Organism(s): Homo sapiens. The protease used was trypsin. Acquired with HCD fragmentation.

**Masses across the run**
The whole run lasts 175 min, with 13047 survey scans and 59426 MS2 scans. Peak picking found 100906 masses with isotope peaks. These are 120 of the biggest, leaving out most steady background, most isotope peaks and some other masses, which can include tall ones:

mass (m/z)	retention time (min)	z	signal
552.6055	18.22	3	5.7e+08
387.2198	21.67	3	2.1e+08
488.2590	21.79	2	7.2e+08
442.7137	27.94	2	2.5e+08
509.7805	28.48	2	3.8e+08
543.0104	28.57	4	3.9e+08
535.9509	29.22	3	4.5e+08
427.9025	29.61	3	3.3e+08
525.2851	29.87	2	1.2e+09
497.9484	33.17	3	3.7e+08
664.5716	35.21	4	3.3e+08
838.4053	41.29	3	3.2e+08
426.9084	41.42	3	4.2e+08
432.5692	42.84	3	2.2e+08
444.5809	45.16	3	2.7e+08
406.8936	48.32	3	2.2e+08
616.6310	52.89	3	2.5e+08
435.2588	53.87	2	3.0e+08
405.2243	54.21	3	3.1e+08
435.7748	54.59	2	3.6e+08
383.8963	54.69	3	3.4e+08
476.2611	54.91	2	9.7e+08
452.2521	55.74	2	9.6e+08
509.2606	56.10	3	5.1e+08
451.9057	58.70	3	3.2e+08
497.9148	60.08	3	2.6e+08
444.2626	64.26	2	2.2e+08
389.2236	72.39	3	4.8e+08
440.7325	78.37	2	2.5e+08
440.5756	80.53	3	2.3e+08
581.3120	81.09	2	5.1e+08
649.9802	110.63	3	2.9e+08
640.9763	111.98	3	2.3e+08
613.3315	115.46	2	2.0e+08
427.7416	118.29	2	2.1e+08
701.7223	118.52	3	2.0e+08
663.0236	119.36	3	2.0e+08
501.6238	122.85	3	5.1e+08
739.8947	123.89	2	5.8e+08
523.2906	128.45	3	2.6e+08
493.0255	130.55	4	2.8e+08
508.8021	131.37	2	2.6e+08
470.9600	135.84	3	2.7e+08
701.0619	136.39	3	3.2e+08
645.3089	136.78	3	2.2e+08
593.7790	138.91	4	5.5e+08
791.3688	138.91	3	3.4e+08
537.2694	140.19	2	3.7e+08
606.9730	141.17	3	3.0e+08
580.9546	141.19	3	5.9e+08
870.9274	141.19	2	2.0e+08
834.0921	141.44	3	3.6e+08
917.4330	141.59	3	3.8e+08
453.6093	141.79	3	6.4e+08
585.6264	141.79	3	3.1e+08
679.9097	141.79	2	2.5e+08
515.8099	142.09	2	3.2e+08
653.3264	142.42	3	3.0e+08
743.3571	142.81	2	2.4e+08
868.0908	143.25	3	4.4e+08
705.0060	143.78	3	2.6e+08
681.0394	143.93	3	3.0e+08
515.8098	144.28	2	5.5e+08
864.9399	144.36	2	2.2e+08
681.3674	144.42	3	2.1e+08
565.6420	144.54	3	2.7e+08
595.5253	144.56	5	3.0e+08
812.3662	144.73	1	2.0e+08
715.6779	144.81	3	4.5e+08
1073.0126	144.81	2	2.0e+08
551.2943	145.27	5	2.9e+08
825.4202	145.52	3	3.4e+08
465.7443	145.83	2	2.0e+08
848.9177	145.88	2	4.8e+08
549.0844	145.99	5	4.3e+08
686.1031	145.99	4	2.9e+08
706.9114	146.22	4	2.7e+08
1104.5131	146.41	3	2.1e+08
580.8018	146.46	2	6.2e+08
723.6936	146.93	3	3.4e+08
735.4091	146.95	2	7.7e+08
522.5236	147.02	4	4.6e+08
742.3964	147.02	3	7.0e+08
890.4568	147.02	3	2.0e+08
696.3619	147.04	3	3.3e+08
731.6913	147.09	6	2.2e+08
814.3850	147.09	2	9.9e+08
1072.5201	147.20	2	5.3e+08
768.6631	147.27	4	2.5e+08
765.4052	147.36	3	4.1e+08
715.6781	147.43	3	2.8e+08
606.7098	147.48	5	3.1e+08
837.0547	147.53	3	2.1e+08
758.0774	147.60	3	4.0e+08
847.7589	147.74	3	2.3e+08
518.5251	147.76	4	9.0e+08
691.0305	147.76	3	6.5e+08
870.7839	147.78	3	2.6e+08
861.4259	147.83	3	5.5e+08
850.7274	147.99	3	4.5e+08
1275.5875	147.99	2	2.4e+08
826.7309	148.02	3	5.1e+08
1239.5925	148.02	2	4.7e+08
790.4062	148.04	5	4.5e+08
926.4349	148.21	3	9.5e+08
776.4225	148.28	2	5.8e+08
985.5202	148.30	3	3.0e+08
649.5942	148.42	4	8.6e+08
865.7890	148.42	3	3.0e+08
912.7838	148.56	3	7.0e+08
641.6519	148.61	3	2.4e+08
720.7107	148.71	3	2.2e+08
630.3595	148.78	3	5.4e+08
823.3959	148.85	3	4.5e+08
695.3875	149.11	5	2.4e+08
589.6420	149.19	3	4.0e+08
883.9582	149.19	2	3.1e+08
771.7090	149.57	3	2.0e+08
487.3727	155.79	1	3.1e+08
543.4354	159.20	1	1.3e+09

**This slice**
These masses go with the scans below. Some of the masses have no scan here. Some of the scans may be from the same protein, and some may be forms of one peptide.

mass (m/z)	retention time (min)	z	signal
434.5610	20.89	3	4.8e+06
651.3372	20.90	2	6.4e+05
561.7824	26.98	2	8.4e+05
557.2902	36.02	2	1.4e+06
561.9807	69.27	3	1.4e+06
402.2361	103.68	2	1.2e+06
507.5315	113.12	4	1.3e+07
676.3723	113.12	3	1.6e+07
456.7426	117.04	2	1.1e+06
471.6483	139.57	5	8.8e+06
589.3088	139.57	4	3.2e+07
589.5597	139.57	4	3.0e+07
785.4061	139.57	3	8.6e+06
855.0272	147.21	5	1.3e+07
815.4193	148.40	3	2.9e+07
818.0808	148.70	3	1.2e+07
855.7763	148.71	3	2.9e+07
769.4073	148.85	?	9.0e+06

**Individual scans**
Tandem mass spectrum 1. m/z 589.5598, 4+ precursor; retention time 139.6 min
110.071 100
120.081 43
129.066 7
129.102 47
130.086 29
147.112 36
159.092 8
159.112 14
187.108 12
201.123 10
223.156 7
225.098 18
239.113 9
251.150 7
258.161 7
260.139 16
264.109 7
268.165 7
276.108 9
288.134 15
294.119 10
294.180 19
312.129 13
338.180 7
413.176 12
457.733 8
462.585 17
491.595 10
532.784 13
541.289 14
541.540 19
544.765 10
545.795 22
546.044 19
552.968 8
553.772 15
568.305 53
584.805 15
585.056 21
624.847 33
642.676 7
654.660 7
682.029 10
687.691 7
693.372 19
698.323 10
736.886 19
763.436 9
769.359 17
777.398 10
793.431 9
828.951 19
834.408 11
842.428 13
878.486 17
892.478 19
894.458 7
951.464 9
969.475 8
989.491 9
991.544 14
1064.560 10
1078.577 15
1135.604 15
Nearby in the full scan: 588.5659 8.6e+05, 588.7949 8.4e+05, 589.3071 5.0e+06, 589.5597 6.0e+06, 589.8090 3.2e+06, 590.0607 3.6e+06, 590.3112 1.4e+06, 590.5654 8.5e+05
Labelled peaks:
110.071	immonium H
120.081	immonium F
129.066	internal AG
129.102	y1-18
130.086	y1-17
147.112	y1
159.092	immonium W
201.123	internal LS
223.156	internal HI-28
225.098	internal SH
239.113	internal HT
251.150	internal HI
260.139	internal TW-28
288.134	internal TW
294.119	b3-18
294.180	y2
312.129	b3
338.180	internal LSH
413.176	b4
462.585	y12^3
491.595	y13^3
532.784	y9^2
544.765	b10-18^2
545.795	y19^4
546.044	y19^4 M+1
552.968	y15^3
553.772	b10^2
568.305	y10^2
584.805	prec-18^4
585.056	prec-17^4
624.847	y11^2
654.660	b18^3
687.691	b19^3
693.372	y12^2
698.323	b6
736.886	y13^2
769.359	b7
793.431	y14^2
828.951	y15^2
878.486	y16^2
894.458	y7
951.464	b9-18
969.475	b9
1064.560	y9
1135.604	y10
Top candidate: SSHTWVALSHIAGLC[Carbamidomethyl]NRAVFK picked at isotope +1
How sure: 99%
Protein: Sodium/potassium-transporting ATPase subunit alpha-3 (ATP1A3, P13637)

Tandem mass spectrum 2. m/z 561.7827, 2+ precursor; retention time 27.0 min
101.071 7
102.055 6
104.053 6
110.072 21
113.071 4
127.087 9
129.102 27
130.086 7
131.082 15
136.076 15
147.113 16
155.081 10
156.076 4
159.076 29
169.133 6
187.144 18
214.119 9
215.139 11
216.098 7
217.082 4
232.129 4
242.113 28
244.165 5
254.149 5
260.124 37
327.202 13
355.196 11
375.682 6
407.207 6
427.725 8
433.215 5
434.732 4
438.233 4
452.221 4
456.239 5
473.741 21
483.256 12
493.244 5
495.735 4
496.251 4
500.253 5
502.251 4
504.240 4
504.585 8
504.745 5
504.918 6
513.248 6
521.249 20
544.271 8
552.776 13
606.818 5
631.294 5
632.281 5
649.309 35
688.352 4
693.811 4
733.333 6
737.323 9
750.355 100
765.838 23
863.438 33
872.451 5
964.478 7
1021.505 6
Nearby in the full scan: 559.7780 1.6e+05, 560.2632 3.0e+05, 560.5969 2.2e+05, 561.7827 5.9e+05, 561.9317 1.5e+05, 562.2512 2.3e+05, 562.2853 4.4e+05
Labelled peaks:
101.071	immonium Q
102.055	y1-18
104.053	immonium M
131.082	a2
159.076	b2
187.144	internal TL-28
215.139	internal TL
232.129	a3
242.113	b3-18
260.124	b3
355.196	b4-18
375.682	y6^2
407.207	y3
427.725	b8-18^2
456.239	b5-18
473.741	y8-18^2
493.244	b9-18^2
500.253	internal TQNR
502.251	b9^2
521.249	y4
552.776	prec-18^2
631.294	y5-18
632.281	y5-17
649.309	y5
733.333	y6-17
750.355	y6
863.438	y7
872.451	b8
964.478	y8
1021.505	y9
Top candidate: TGTLTQNRMT
How sure: 99%
Protein: Sodium/potassium-transporting ATPase subunit alpha-3 (ATP1A3, P13637) (or a close relative)

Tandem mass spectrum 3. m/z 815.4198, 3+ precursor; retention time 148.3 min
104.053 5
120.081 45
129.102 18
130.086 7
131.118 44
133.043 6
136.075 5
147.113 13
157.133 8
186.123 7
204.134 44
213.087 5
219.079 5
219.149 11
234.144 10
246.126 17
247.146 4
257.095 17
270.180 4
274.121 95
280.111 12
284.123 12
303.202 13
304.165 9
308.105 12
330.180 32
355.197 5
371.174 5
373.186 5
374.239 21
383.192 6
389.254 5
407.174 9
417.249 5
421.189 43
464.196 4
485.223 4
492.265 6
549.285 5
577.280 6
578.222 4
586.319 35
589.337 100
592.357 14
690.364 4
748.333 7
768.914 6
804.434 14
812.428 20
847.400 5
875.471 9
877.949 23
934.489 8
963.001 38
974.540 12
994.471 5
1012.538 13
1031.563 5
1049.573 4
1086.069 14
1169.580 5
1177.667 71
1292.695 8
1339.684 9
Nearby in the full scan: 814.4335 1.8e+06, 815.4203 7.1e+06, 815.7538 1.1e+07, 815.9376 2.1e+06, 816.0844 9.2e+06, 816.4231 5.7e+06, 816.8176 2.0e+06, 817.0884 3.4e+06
Labelled peaks:
104.053	immonium M
120.081	immonium F
129.102	y1-18
130.086	y1-17
133.043	immonium C(cam)
147.113	y1
186.123	y2-18
204.134	y2
213.087	internal DP
219.079	internal MS
219.149	internal FV-28
246.126	a2
247.146	internal FV
270.180	internal VGL
274.121	b2
280.111	internal C[Carbamidomethyl]F-28
284.123	internal PDA
303.202	y3
304.165	internal FVG
308.105	internal C[Carbamidomethyl]F
374.239	y4
383.192	internal AVPD
407.174	internal C[Carbamidomethyl]FV
417.249	internal FVGL
421.189	b3
464.196	internal C[Carbamidomethyl]FVG
549.285	a5
577.280	b5
586.319	y6
589.337	y12^2
592.357	internal PPRAAV
690.364	b6
768.914	y15^2
812.428	y16^2
877.949	y17^2
934.489	y18^2
963.001	y19^2
1012.538	y20^2
1086.069	y21^2
1177.667	y12
1292.695	y13
Top candidate: LC[Carbamidomethyl]FVGLMSMIDPPRAAVPDAVGK
How sure: 99%
Protein: Sodium/potassium-transporting ATPase subunit alpha-3 (ATP1A3, P13637) (or a close relative)

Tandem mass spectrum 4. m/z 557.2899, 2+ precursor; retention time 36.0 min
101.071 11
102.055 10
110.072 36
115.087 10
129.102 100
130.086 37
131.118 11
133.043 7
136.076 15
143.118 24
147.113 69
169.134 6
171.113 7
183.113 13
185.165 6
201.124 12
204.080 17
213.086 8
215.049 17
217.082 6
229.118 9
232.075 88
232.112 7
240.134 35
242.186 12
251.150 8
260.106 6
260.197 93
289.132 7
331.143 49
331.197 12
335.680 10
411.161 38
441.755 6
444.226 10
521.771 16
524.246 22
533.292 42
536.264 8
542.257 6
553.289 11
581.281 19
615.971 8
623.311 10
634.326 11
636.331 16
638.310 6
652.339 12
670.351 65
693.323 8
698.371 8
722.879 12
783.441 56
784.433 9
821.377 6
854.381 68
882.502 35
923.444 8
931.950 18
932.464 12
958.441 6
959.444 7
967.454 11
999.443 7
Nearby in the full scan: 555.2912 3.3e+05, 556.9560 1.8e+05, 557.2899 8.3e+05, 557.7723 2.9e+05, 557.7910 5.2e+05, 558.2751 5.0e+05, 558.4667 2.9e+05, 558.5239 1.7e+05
Labelled peaks:
110.072	immonium H
129.102	y1-18
130.086	y1-17
133.043	immonium C(cam)
147.113	y1
201.124	internal DL-28
204.080	a2
217.082	internal TD
229.118	internal DL
232.075	b2
232.112	internal C[Carbamidomethyl]V-28
242.186	y2-18
251.150	internal IH
260.106	internal C[Carbamidomethyl]V
260.197	y2
331.143	b3
335.680	y6^2
411.161	internal HGTD
441.755	y8^2
444.226	b4
521.771	y9^2
533.292	y5
553.289	a5
581.281	b5
638.310	b6
652.339	y6-18
670.351	y6
783.441	y7
854.381	b8
882.502	y8
Top candidate: AC[Carbamidomethyl]VIHGTDLK
How sure: 99%
Protein: Sodium/potassium-transporting ATPase subunit alpha-3 (ATP1A3, P13637)

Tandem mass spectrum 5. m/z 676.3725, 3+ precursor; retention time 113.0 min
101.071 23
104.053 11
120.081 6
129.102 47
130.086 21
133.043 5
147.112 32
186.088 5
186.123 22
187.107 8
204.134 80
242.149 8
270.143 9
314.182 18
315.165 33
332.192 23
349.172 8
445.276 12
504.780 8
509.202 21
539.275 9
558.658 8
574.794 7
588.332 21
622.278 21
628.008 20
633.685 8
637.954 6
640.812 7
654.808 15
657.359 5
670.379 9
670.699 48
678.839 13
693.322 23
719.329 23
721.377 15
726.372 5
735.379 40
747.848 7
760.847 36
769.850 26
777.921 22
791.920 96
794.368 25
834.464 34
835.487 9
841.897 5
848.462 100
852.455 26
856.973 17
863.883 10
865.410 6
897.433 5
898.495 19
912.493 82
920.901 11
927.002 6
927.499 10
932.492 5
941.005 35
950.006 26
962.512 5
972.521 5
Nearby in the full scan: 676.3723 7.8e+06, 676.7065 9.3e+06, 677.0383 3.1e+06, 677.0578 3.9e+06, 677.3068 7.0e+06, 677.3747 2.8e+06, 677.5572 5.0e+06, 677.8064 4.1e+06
Labelled peaks:
101.071	a2
129.102	y1-18
130.086	y1-17
133.043	immonium C(cam)
147.112	y1
186.088	internal QG
186.123	y2-18
187.107	y2-17
204.134	y2
242.149	internal LQ
314.182	y3-18
315.165	y3-17
332.192	y3
445.276	y4
504.780	b9^2
588.332	y10^2
633.685	y16^3
670.699	prec-17^3
678.839	b12^2
726.372	b13-18^2
735.379	b13^2
791.920	b14^2
848.462	b15^2
852.455	b8
912.493	b16^2
932.492	b17-17^2
941.005	b17^2
Top candidate: GAPERILDRC[Carbamidomethyl]STILLQGK
How sure: 90%
Protein: Sodium/potassium-transporting ATPase subunit alpha-3 (ATP1A3, P13637)

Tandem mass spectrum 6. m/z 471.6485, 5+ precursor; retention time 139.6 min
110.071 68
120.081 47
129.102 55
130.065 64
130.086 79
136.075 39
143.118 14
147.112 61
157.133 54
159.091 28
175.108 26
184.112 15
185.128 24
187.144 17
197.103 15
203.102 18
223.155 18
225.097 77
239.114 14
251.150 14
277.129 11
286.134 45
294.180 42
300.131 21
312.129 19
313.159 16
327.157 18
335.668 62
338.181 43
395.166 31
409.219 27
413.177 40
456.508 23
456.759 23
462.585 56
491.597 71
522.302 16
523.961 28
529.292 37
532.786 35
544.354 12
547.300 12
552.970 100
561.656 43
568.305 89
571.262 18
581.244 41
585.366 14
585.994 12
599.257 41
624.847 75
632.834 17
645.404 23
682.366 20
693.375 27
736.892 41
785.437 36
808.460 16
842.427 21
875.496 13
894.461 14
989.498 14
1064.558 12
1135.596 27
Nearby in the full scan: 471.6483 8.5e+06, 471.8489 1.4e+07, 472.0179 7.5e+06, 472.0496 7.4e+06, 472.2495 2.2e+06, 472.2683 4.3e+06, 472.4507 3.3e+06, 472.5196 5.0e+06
Labelled peaks:
110.071	immonium H
120.081	immonium F
129.102	y1-18
130.086	y1-17
147.112	y1
157.133	internal AL-28
159.091	immonium W
185.128	internal AL
197.103	internal SH-28
223.155	internal HI-28
225.097	internal SH
239.114	internal HT
251.150	internal HI
294.180	y2
300.131	b5^2
312.129	b3
338.181	internal LSH
395.166	b4-18
409.219	internal ALSH
413.177	b4
462.585	y12^3
491.597	y13^3
529.292	y14^3
532.786	y9^2
552.970	y15^3
568.305	y10^2
571.262	a5
581.244	b5-18
585.994	y16^3
599.257	b5
624.847	y11^2
693.375	y12^2
736.892	y13^2
894.461	y7
1064.558	y9
1135.596	y10
Top candidate: SSHTWVALSHIAGLC[Carbamidomethyl]NRAVFK
How sure: 99%
Protein: Sodium/potassium-transporting ATPase subunit alpha-3 (ATP1A3, P13637)

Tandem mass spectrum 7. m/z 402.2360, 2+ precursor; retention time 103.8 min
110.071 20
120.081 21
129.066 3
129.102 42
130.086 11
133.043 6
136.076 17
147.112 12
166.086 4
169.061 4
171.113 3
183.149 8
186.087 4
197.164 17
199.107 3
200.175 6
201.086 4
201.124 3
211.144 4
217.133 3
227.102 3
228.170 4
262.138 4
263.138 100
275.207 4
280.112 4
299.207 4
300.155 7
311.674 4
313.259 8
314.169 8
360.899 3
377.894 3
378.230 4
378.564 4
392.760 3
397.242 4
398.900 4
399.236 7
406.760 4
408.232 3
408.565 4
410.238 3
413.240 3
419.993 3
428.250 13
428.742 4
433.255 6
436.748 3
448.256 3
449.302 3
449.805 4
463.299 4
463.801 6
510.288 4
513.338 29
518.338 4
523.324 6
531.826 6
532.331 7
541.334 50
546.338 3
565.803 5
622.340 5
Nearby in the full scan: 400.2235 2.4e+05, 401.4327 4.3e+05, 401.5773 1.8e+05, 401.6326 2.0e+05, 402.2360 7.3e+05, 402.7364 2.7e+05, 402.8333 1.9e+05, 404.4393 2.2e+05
Labelled peaks:
120.081	immonium F
166.086	y1
200.175	a2
211.144	b2-17
228.170	b2
263.138	y2
299.207	b3
300.155	internal VAE
314.169	internal AEI
410.238	b4-18
413.240	internal VAEI
428.250	b4
513.338	a5
523.324	b5-18
541.334	b5
Top candidate: KVAEIPF
How sure: 95%
Protein: Sodium/potassium-transporting ATPase subunit alpha-3 (ATP1A3, P13637) (or a close relative)

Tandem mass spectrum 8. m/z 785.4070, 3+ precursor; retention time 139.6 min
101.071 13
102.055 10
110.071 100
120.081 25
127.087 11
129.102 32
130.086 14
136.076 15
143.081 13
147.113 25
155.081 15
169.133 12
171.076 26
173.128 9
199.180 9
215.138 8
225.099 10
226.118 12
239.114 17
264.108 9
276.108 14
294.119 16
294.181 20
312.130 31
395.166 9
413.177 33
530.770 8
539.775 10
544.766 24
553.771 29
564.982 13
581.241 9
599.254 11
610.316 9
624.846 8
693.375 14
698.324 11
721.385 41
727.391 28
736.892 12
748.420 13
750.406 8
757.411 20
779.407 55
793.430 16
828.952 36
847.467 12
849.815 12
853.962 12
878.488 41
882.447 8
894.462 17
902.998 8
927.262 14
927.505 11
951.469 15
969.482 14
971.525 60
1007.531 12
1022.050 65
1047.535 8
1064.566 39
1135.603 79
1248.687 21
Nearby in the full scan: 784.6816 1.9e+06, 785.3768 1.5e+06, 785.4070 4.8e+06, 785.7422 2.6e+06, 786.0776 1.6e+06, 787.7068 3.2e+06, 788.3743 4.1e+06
Same neutral mass as scan 6, at another charge and at about the same time. The peaks in common include that scan's y1, y2, y7, y9, y10, y11^2, y12^2 and y13^2.
Labelled peaks:
110.071	immonium H
120.081	immonium F
129.102	y1-18
130.086	y1-17
147.113	y1
225.099	internal SH
239.114	internal HT
294.119	b3-18
294.181	y2
312.130	b3
395.166	b4-18
413.177	b4
544.766	b10-18^2
553.771	b10^2
581.241	b5-18
599.254	b5
610.316	b11^2
624.846	y11^2
693.375	y12^2
698.324	b6
727.391	y19^3
736.892	y13^2
779.407	prec-18^3
793.430	y14^2
828.952	y15^2
878.488	y16^2
882.447	b8
894.462	y7
951.469	b9-18
969.482	b9
971.525	y17^2
1022.050	y18^2
1047.535	y9-17
1064.566	y9
1135.603	y10
1248.687	y11
Top candidate: SSHTWVALSHIAGLC[Carbamidomethyl]NRAVFK
How sure: 99%
Protein: Sodium/potassium-transporting ATPase subunit alpha-3 (ATP1A3, P13637)

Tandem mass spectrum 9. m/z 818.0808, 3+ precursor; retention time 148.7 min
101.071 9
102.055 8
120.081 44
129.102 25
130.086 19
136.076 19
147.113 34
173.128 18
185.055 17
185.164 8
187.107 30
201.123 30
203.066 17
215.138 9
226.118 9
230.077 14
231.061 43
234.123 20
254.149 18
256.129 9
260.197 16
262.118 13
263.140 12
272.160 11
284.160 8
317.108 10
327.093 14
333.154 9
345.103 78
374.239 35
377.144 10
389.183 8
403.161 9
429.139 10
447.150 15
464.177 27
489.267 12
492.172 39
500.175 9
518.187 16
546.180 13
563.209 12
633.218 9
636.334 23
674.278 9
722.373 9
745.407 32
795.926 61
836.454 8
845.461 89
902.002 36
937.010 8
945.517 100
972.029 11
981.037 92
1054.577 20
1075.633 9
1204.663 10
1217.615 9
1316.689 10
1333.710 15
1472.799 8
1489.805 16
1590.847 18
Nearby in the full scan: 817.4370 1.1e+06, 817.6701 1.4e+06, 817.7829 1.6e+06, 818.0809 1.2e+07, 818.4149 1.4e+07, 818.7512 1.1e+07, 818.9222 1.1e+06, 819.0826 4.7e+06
Labelled peaks:
102.055	immonium E
120.081	immonium F
129.102	y1-18
130.086	y1-17
147.113	y1
173.128	internal SI-28
201.123	internal SI
203.066	a2
230.077	internal DN
231.061	b2
234.123	internal NF-28
254.149	internal ASI-18
260.197	y2
262.118	internal NF
272.160	internal ASI
317.108	a3
327.093	b3-18
333.154	internal NFA
345.103	b3
374.239	y3
377.144	internal DNF
464.177	a4
489.267	y4
492.172	b4
546.180	b5-17
563.209	b5
633.218	b6-17
636.334	y5
745.407	y13^2
795.926	y14^2
836.454	y15-18^2
845.461	y15^2
902.002	y16^2
937.010	y17-17^2
945.517	y17^2
972.029	y18-18^2
981.037	y18^2
1054.577	y19^2
1075.633	y9
1204.663	y10
1316.689	y11-17
1333.710	y11
1489.805	y13
1590.847	y14
Top candidate: DDNFASIVTGVEEGRLIFDNLK
How sure: 99%
Protein: Sodium/potassium-transporting ATPase subunit alpha-3 (ATP1A3, P13637) (or a close relative)

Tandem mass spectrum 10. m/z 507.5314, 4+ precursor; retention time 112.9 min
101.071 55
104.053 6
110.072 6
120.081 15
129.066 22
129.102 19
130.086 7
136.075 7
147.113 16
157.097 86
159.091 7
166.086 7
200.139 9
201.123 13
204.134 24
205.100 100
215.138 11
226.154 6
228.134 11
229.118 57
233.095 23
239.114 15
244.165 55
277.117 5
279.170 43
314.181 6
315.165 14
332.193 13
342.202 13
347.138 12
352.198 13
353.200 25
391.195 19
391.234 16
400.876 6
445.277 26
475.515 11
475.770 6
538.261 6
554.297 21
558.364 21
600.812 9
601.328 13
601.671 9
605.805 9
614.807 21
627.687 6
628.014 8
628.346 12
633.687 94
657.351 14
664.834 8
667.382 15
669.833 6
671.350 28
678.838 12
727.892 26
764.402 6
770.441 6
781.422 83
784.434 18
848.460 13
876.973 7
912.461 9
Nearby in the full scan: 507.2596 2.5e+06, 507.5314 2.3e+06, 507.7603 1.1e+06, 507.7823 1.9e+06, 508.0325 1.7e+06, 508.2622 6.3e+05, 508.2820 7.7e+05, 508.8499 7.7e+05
Same neutral mass as scan 5, at another charge and at about the same time. Shared peaks include scan 5's b12^2, b15^2, y1, y2, y3, y4 and y16^3.
Labelled peaks:
101.071	a2
129.066	b2
129.102	y1-18
130.086	y1-17
147.113	y1
204.134	y2
314.181	y3-18
315.165	y3-17
332.193	y3
342.202	internal ILD
445.277	y4
475.515	y16^4
475.770	y16^4 M+1
558.364	y5
633.687	y16^3
669.833	b12-18^2
678.838	b12^2
848.460	b15^2
Top candidate: GAPERILDRC[Carbamidomethyl]STILLQGK
How sure: 90%
Protein: Sodium/potassium-transporting ATPase subunit alpha-3 (ATP1A3, P13637)
Another precursor seems to contribute: TMNIYFPK (2+), giving b2 233.095, y2 244.165, b3 347.138, y3 391.234, y4 554.297, y5 667.382, y6 781.422, y7 912.461

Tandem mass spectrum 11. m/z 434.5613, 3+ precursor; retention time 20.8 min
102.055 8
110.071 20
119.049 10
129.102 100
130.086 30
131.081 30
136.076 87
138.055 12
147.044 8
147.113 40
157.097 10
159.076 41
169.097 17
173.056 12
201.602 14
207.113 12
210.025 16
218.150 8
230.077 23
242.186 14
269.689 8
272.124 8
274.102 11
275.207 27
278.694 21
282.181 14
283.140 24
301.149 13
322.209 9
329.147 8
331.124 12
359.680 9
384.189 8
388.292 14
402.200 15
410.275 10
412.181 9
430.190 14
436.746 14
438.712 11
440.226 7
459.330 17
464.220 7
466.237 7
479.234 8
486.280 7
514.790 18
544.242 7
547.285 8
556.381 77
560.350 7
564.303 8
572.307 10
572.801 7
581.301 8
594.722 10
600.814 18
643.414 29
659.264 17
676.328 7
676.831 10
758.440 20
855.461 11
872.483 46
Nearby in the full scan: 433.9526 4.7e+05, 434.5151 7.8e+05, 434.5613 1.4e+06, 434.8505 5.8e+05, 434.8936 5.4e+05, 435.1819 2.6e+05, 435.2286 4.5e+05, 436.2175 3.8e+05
Labelled peaks:
129.102	y1-18
130.086	y1-17
131.081	a2
147.113	y1
157.097	internal GV
159.076	b2
169.097	internal PA
173.056	internal GD
230.077	internal ND
242.186	internal LK
272.124	internal DGV
274.102	b3
275.207	y2
278.694	y5^2
282.181	internal PAL
322.209	y6^2
329.147	internal VND
331.124	b4
388.292	y3
402.200	a5
410.275	internal PALK
412.181	b5-18
430.190	b5
436.746	y8^2
459.330	y4
486.280	y9^2
514.790	y10^2
556.381	y5
572.307	y11^2
600.814	y12^2
643.414	y6
659.264	b7
758.440	y7
855.461	y8-17
872.483	y8
Top candidate: TGDGVNDSPALKK
How sure: 99%
Protein: Sodium/potassium-transporting ATPase subunit alpha-3 (ATP1A3, P13637) (or a close relative)

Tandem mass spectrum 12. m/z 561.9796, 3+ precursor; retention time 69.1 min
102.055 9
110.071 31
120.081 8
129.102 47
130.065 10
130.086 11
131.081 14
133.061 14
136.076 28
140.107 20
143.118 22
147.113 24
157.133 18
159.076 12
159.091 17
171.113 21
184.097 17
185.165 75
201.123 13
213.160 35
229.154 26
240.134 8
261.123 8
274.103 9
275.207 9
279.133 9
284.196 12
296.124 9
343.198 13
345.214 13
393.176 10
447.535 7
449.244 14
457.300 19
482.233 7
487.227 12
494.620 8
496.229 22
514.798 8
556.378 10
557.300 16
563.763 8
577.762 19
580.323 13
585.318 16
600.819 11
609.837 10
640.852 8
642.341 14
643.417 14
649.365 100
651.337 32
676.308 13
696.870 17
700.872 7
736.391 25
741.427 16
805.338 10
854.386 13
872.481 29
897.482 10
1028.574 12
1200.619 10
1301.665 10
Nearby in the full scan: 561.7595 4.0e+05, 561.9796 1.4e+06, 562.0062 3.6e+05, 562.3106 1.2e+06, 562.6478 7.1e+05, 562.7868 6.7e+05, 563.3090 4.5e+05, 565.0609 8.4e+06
Against scan 11, the neutral mass is about 382.25 Da heavier. The peaks in common include that scan's y1, y2, y5, y6, y8 and y12^2.
Labelled peaks:
129.102	y1-18
130.086	y1-17
147.113	y1
185.165	a2
213.160	b2
274.103	internal TGD
275.207	y2
284.196	b3
556.378	y5
600.819	y12^2
643.417	y6
651.337	y13^2
700.872	y14^2
736.391	y15^2
872.481	y8
1028.574	y10
1200.619	y12
1301.665	y13
Top candidate: IVAVTGDGVNDSPALKK
How sure: 99%
Protein: Sodium/potassium-transporting ATPase subunit alpha-3 (ATP1A3, P13637) (or a close relative)

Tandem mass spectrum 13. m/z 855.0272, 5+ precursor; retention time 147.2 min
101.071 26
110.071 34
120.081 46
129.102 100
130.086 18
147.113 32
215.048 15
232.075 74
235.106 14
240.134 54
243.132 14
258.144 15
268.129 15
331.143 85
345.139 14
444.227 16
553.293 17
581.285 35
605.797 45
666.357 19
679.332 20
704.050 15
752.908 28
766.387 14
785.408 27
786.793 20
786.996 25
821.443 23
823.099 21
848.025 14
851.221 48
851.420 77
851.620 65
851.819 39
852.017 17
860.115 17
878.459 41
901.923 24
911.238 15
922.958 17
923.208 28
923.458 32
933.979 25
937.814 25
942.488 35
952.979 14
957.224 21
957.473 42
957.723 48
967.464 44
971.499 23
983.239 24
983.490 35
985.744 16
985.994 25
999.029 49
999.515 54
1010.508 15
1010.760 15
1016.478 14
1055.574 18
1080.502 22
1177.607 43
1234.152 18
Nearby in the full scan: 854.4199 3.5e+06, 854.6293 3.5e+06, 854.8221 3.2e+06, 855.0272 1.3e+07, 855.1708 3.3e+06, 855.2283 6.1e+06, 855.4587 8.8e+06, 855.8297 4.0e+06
Labelled peaks:
101.071	immonium Q
110.071	immonium H
120.081	immonium F
129.102	y1-18
130.086	y1-17
147.113	y1
232.075	b2
243.132	internal EI
258.144	y2-17
331.143	b3
345.139	internal SEQ
444.227	b4
553.293	a5
581.285	b5
605.797	b11^2
666.357	y17^3
679.332	b12^2
704.050	y18^3
752.908	y13^2
785.408	y20^3
821.443	y14^2
823.099	y21^3
851.221	prec-17^5
851.420	prec-17^5 M+1
851.620	prec-17^5 M+2
851.819	prec-17^5 M+3
878.459	y15^2
901.923	b16^2
933.979	y16-17^2
937.814	y24^3
942.488	y16^2
967.464	b9
971.499	y25^3
999.029	y17^2
1055.574	y18^2
1080.502	b19^2
1177.607	y20^2
1234.152	y21^2
Top candidate: AC[Carbamidomethyl]VIHGTDLKDFTSEQIDEILQNHTEIVFARTSPQQK picked at isotope +2
How sure: 85%
Protein: Sodium/potassium-transporting ATPase subunit alpha-3 (ATP1A3, P13637)

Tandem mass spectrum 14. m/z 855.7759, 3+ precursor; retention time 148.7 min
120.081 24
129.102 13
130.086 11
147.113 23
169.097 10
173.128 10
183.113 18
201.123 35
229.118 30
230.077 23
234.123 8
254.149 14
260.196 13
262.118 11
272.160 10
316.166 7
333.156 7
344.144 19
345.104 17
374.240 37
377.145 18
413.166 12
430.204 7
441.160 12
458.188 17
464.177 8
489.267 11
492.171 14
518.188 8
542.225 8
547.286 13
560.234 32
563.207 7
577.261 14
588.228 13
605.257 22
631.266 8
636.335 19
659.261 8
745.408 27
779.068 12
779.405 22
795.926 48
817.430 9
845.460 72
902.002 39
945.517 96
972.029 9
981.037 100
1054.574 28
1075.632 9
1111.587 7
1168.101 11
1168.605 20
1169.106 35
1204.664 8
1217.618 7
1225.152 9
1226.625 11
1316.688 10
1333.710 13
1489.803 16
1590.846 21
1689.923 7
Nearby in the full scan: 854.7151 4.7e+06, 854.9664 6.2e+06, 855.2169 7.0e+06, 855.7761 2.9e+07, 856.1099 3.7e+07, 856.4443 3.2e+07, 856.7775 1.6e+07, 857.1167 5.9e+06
Compared with scan 9, the neutral mass is about 113.09 Da heavier. The peaks in common include that scan's y13^2, y14, y14^2, y15^2, y16^2, y17^2, y18^2 and y19^2. Shifted by that mass: that scan's b2 to 344.144 (b3 here), b3 to 458.188 (b4 here), b4 to 605.257 (b5 here).
Labelled peaks:
120.081	immonium F
129.102	y1-18
130.086	y1-17
147.113	y1
201.123	a2
229.118	b2
230.077	internal DN
234.123	internal NF-28
254.149	internal ASI-18
260.196	y2
262.118	internal NF
272.160	internal ASI
333.156	internal NFA
344.144	b3
345.104	internal DDN
374.240	y3
377.145	internal DNF
441.160	b4-17
458.188	b4
489.267	y4
492.171	internal DDNF
577.261	a5
588.228	b5-17
605.257	b5
636.335	y5
659.261	b6-17
745.408	y13^2
795.926	y14^2
845.460	y15^2
902.002	y16^2
945.517	y17^2
972.029	y18-18^2
981.037	y18^2
1054.574	y19^2
1075.632	y9
1111.587	y20^2
1169.106	y21^2
1204.664	y10
1217.618	y22-18^2
1226.625	y22^2
1316.688	y11-17
1333.710	y11
1489.803	y13
1590.846	y14
1689.923	y15
Top candidate: LDDNFASIVTGVEEGRLIFDNLK
How sure: 99%
Protein: Sodium/potassium-transporting ATPase subunit alpha-3 (ATP1A3, P13637) (or a close relative)

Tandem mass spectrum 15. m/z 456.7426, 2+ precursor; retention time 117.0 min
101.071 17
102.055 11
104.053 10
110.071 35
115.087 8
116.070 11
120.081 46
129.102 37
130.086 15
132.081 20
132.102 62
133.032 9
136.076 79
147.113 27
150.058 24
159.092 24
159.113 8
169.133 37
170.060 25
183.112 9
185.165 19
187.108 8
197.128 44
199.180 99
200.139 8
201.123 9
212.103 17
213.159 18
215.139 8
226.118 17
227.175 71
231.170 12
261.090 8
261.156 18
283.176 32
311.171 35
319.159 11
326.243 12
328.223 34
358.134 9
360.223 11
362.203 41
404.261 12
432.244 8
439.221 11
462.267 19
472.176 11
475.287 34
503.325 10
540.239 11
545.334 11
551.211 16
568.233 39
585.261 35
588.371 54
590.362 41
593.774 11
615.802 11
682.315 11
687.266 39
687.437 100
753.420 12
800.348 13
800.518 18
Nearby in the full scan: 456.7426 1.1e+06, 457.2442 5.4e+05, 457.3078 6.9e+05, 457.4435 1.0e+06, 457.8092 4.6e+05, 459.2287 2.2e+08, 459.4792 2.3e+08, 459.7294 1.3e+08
Labelled peaks:
101.071	immonium Q
132.102	y1
213.159	y2-18
231.170	y2
328.223	y3
358.134	b4
472.176	b5
568.233	b6-17
585.261	b6
682.315	b7
Top candidate: GGQDNIPVL
How sure: 80%
Protein: Sodium/potassium-transporting ATPase subunit alpha-3 (ATP1A3, P13637), if the peptide is right

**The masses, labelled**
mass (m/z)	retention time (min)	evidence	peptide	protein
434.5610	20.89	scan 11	TGDGVNDSPALKK	ATP1A3 (or a close relative)
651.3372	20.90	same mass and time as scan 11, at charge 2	TGDGVNDSPALKK	ATP1A3 (or a close relative)
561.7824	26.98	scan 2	TGTLTQNRMT	ATP1A3 (or a close relative)
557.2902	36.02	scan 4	AC[Carbamidomethyl]VIHGTDLK	ATP1A3
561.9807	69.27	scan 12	IVAVTGDGVNDSPALKK	ATP1A3 (or a close relative)
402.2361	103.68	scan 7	KVAEIPF	ATP1A3 (or a close relative)
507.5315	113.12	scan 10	GAPERILDRC[Carbamidomethyl]STILLQGK	ATP1A3
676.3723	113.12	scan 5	GAPERILDRC[Carbamidomethyl]STILLQGK	ATP1A3
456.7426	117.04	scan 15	GGQDNIPVL (uncertain)	ATP1A3, if the peptide is right
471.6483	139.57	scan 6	SSHTWVALSHIAGLC[Carbamidomethyl]NRAVFK	ATP1A3
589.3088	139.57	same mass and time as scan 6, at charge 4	SSHTWVALSHIAGLC[Carbamidomethyl]NRAVFK	ATP1A3
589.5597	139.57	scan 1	SSHTWVALSHIAGLC[Carbamidomethyl]NRAVFK picked at isotope +1	ATP1A3
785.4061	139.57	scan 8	SSHTWVALSHIAGLC[Carbamidomethyl]NRAVFK	ATP1A3
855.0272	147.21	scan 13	AC[Carbamidomethyl]VIHGTDLKDFTSEQIDEILQNHTEIVFARTSPQQK picked at isotope +2	ATP1A3
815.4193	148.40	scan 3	LC[Carbamidomethyl]FVGLMSMIDPPRAAVPDAVGK	ATP1A3 (or a close relative)
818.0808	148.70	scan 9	DDNFASIVTGVEEGRLIFDNLK	ATP1A3 (or a close relative)
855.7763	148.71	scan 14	LDDNFASIVTGVEEGRLIFDNLK	ATP1A3 (or a close relative)
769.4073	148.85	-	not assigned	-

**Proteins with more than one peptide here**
- Scans 1, 2, 3, 4, 5, 6, 7, 8, 9, 10, 11, 12, 13 and 14: 11 peptides of Sodium/potassium-transporting ATPase subunit alpha-3 (ATP1A3, P13637). These scans cover residues 368-377, 404-424, 466-472, 499-516, 573-595, 652-688, 701-717 and 741-763 of its 1013 residues. 7 of the peptides could also come from a close relative. Scan 15 may belong here too.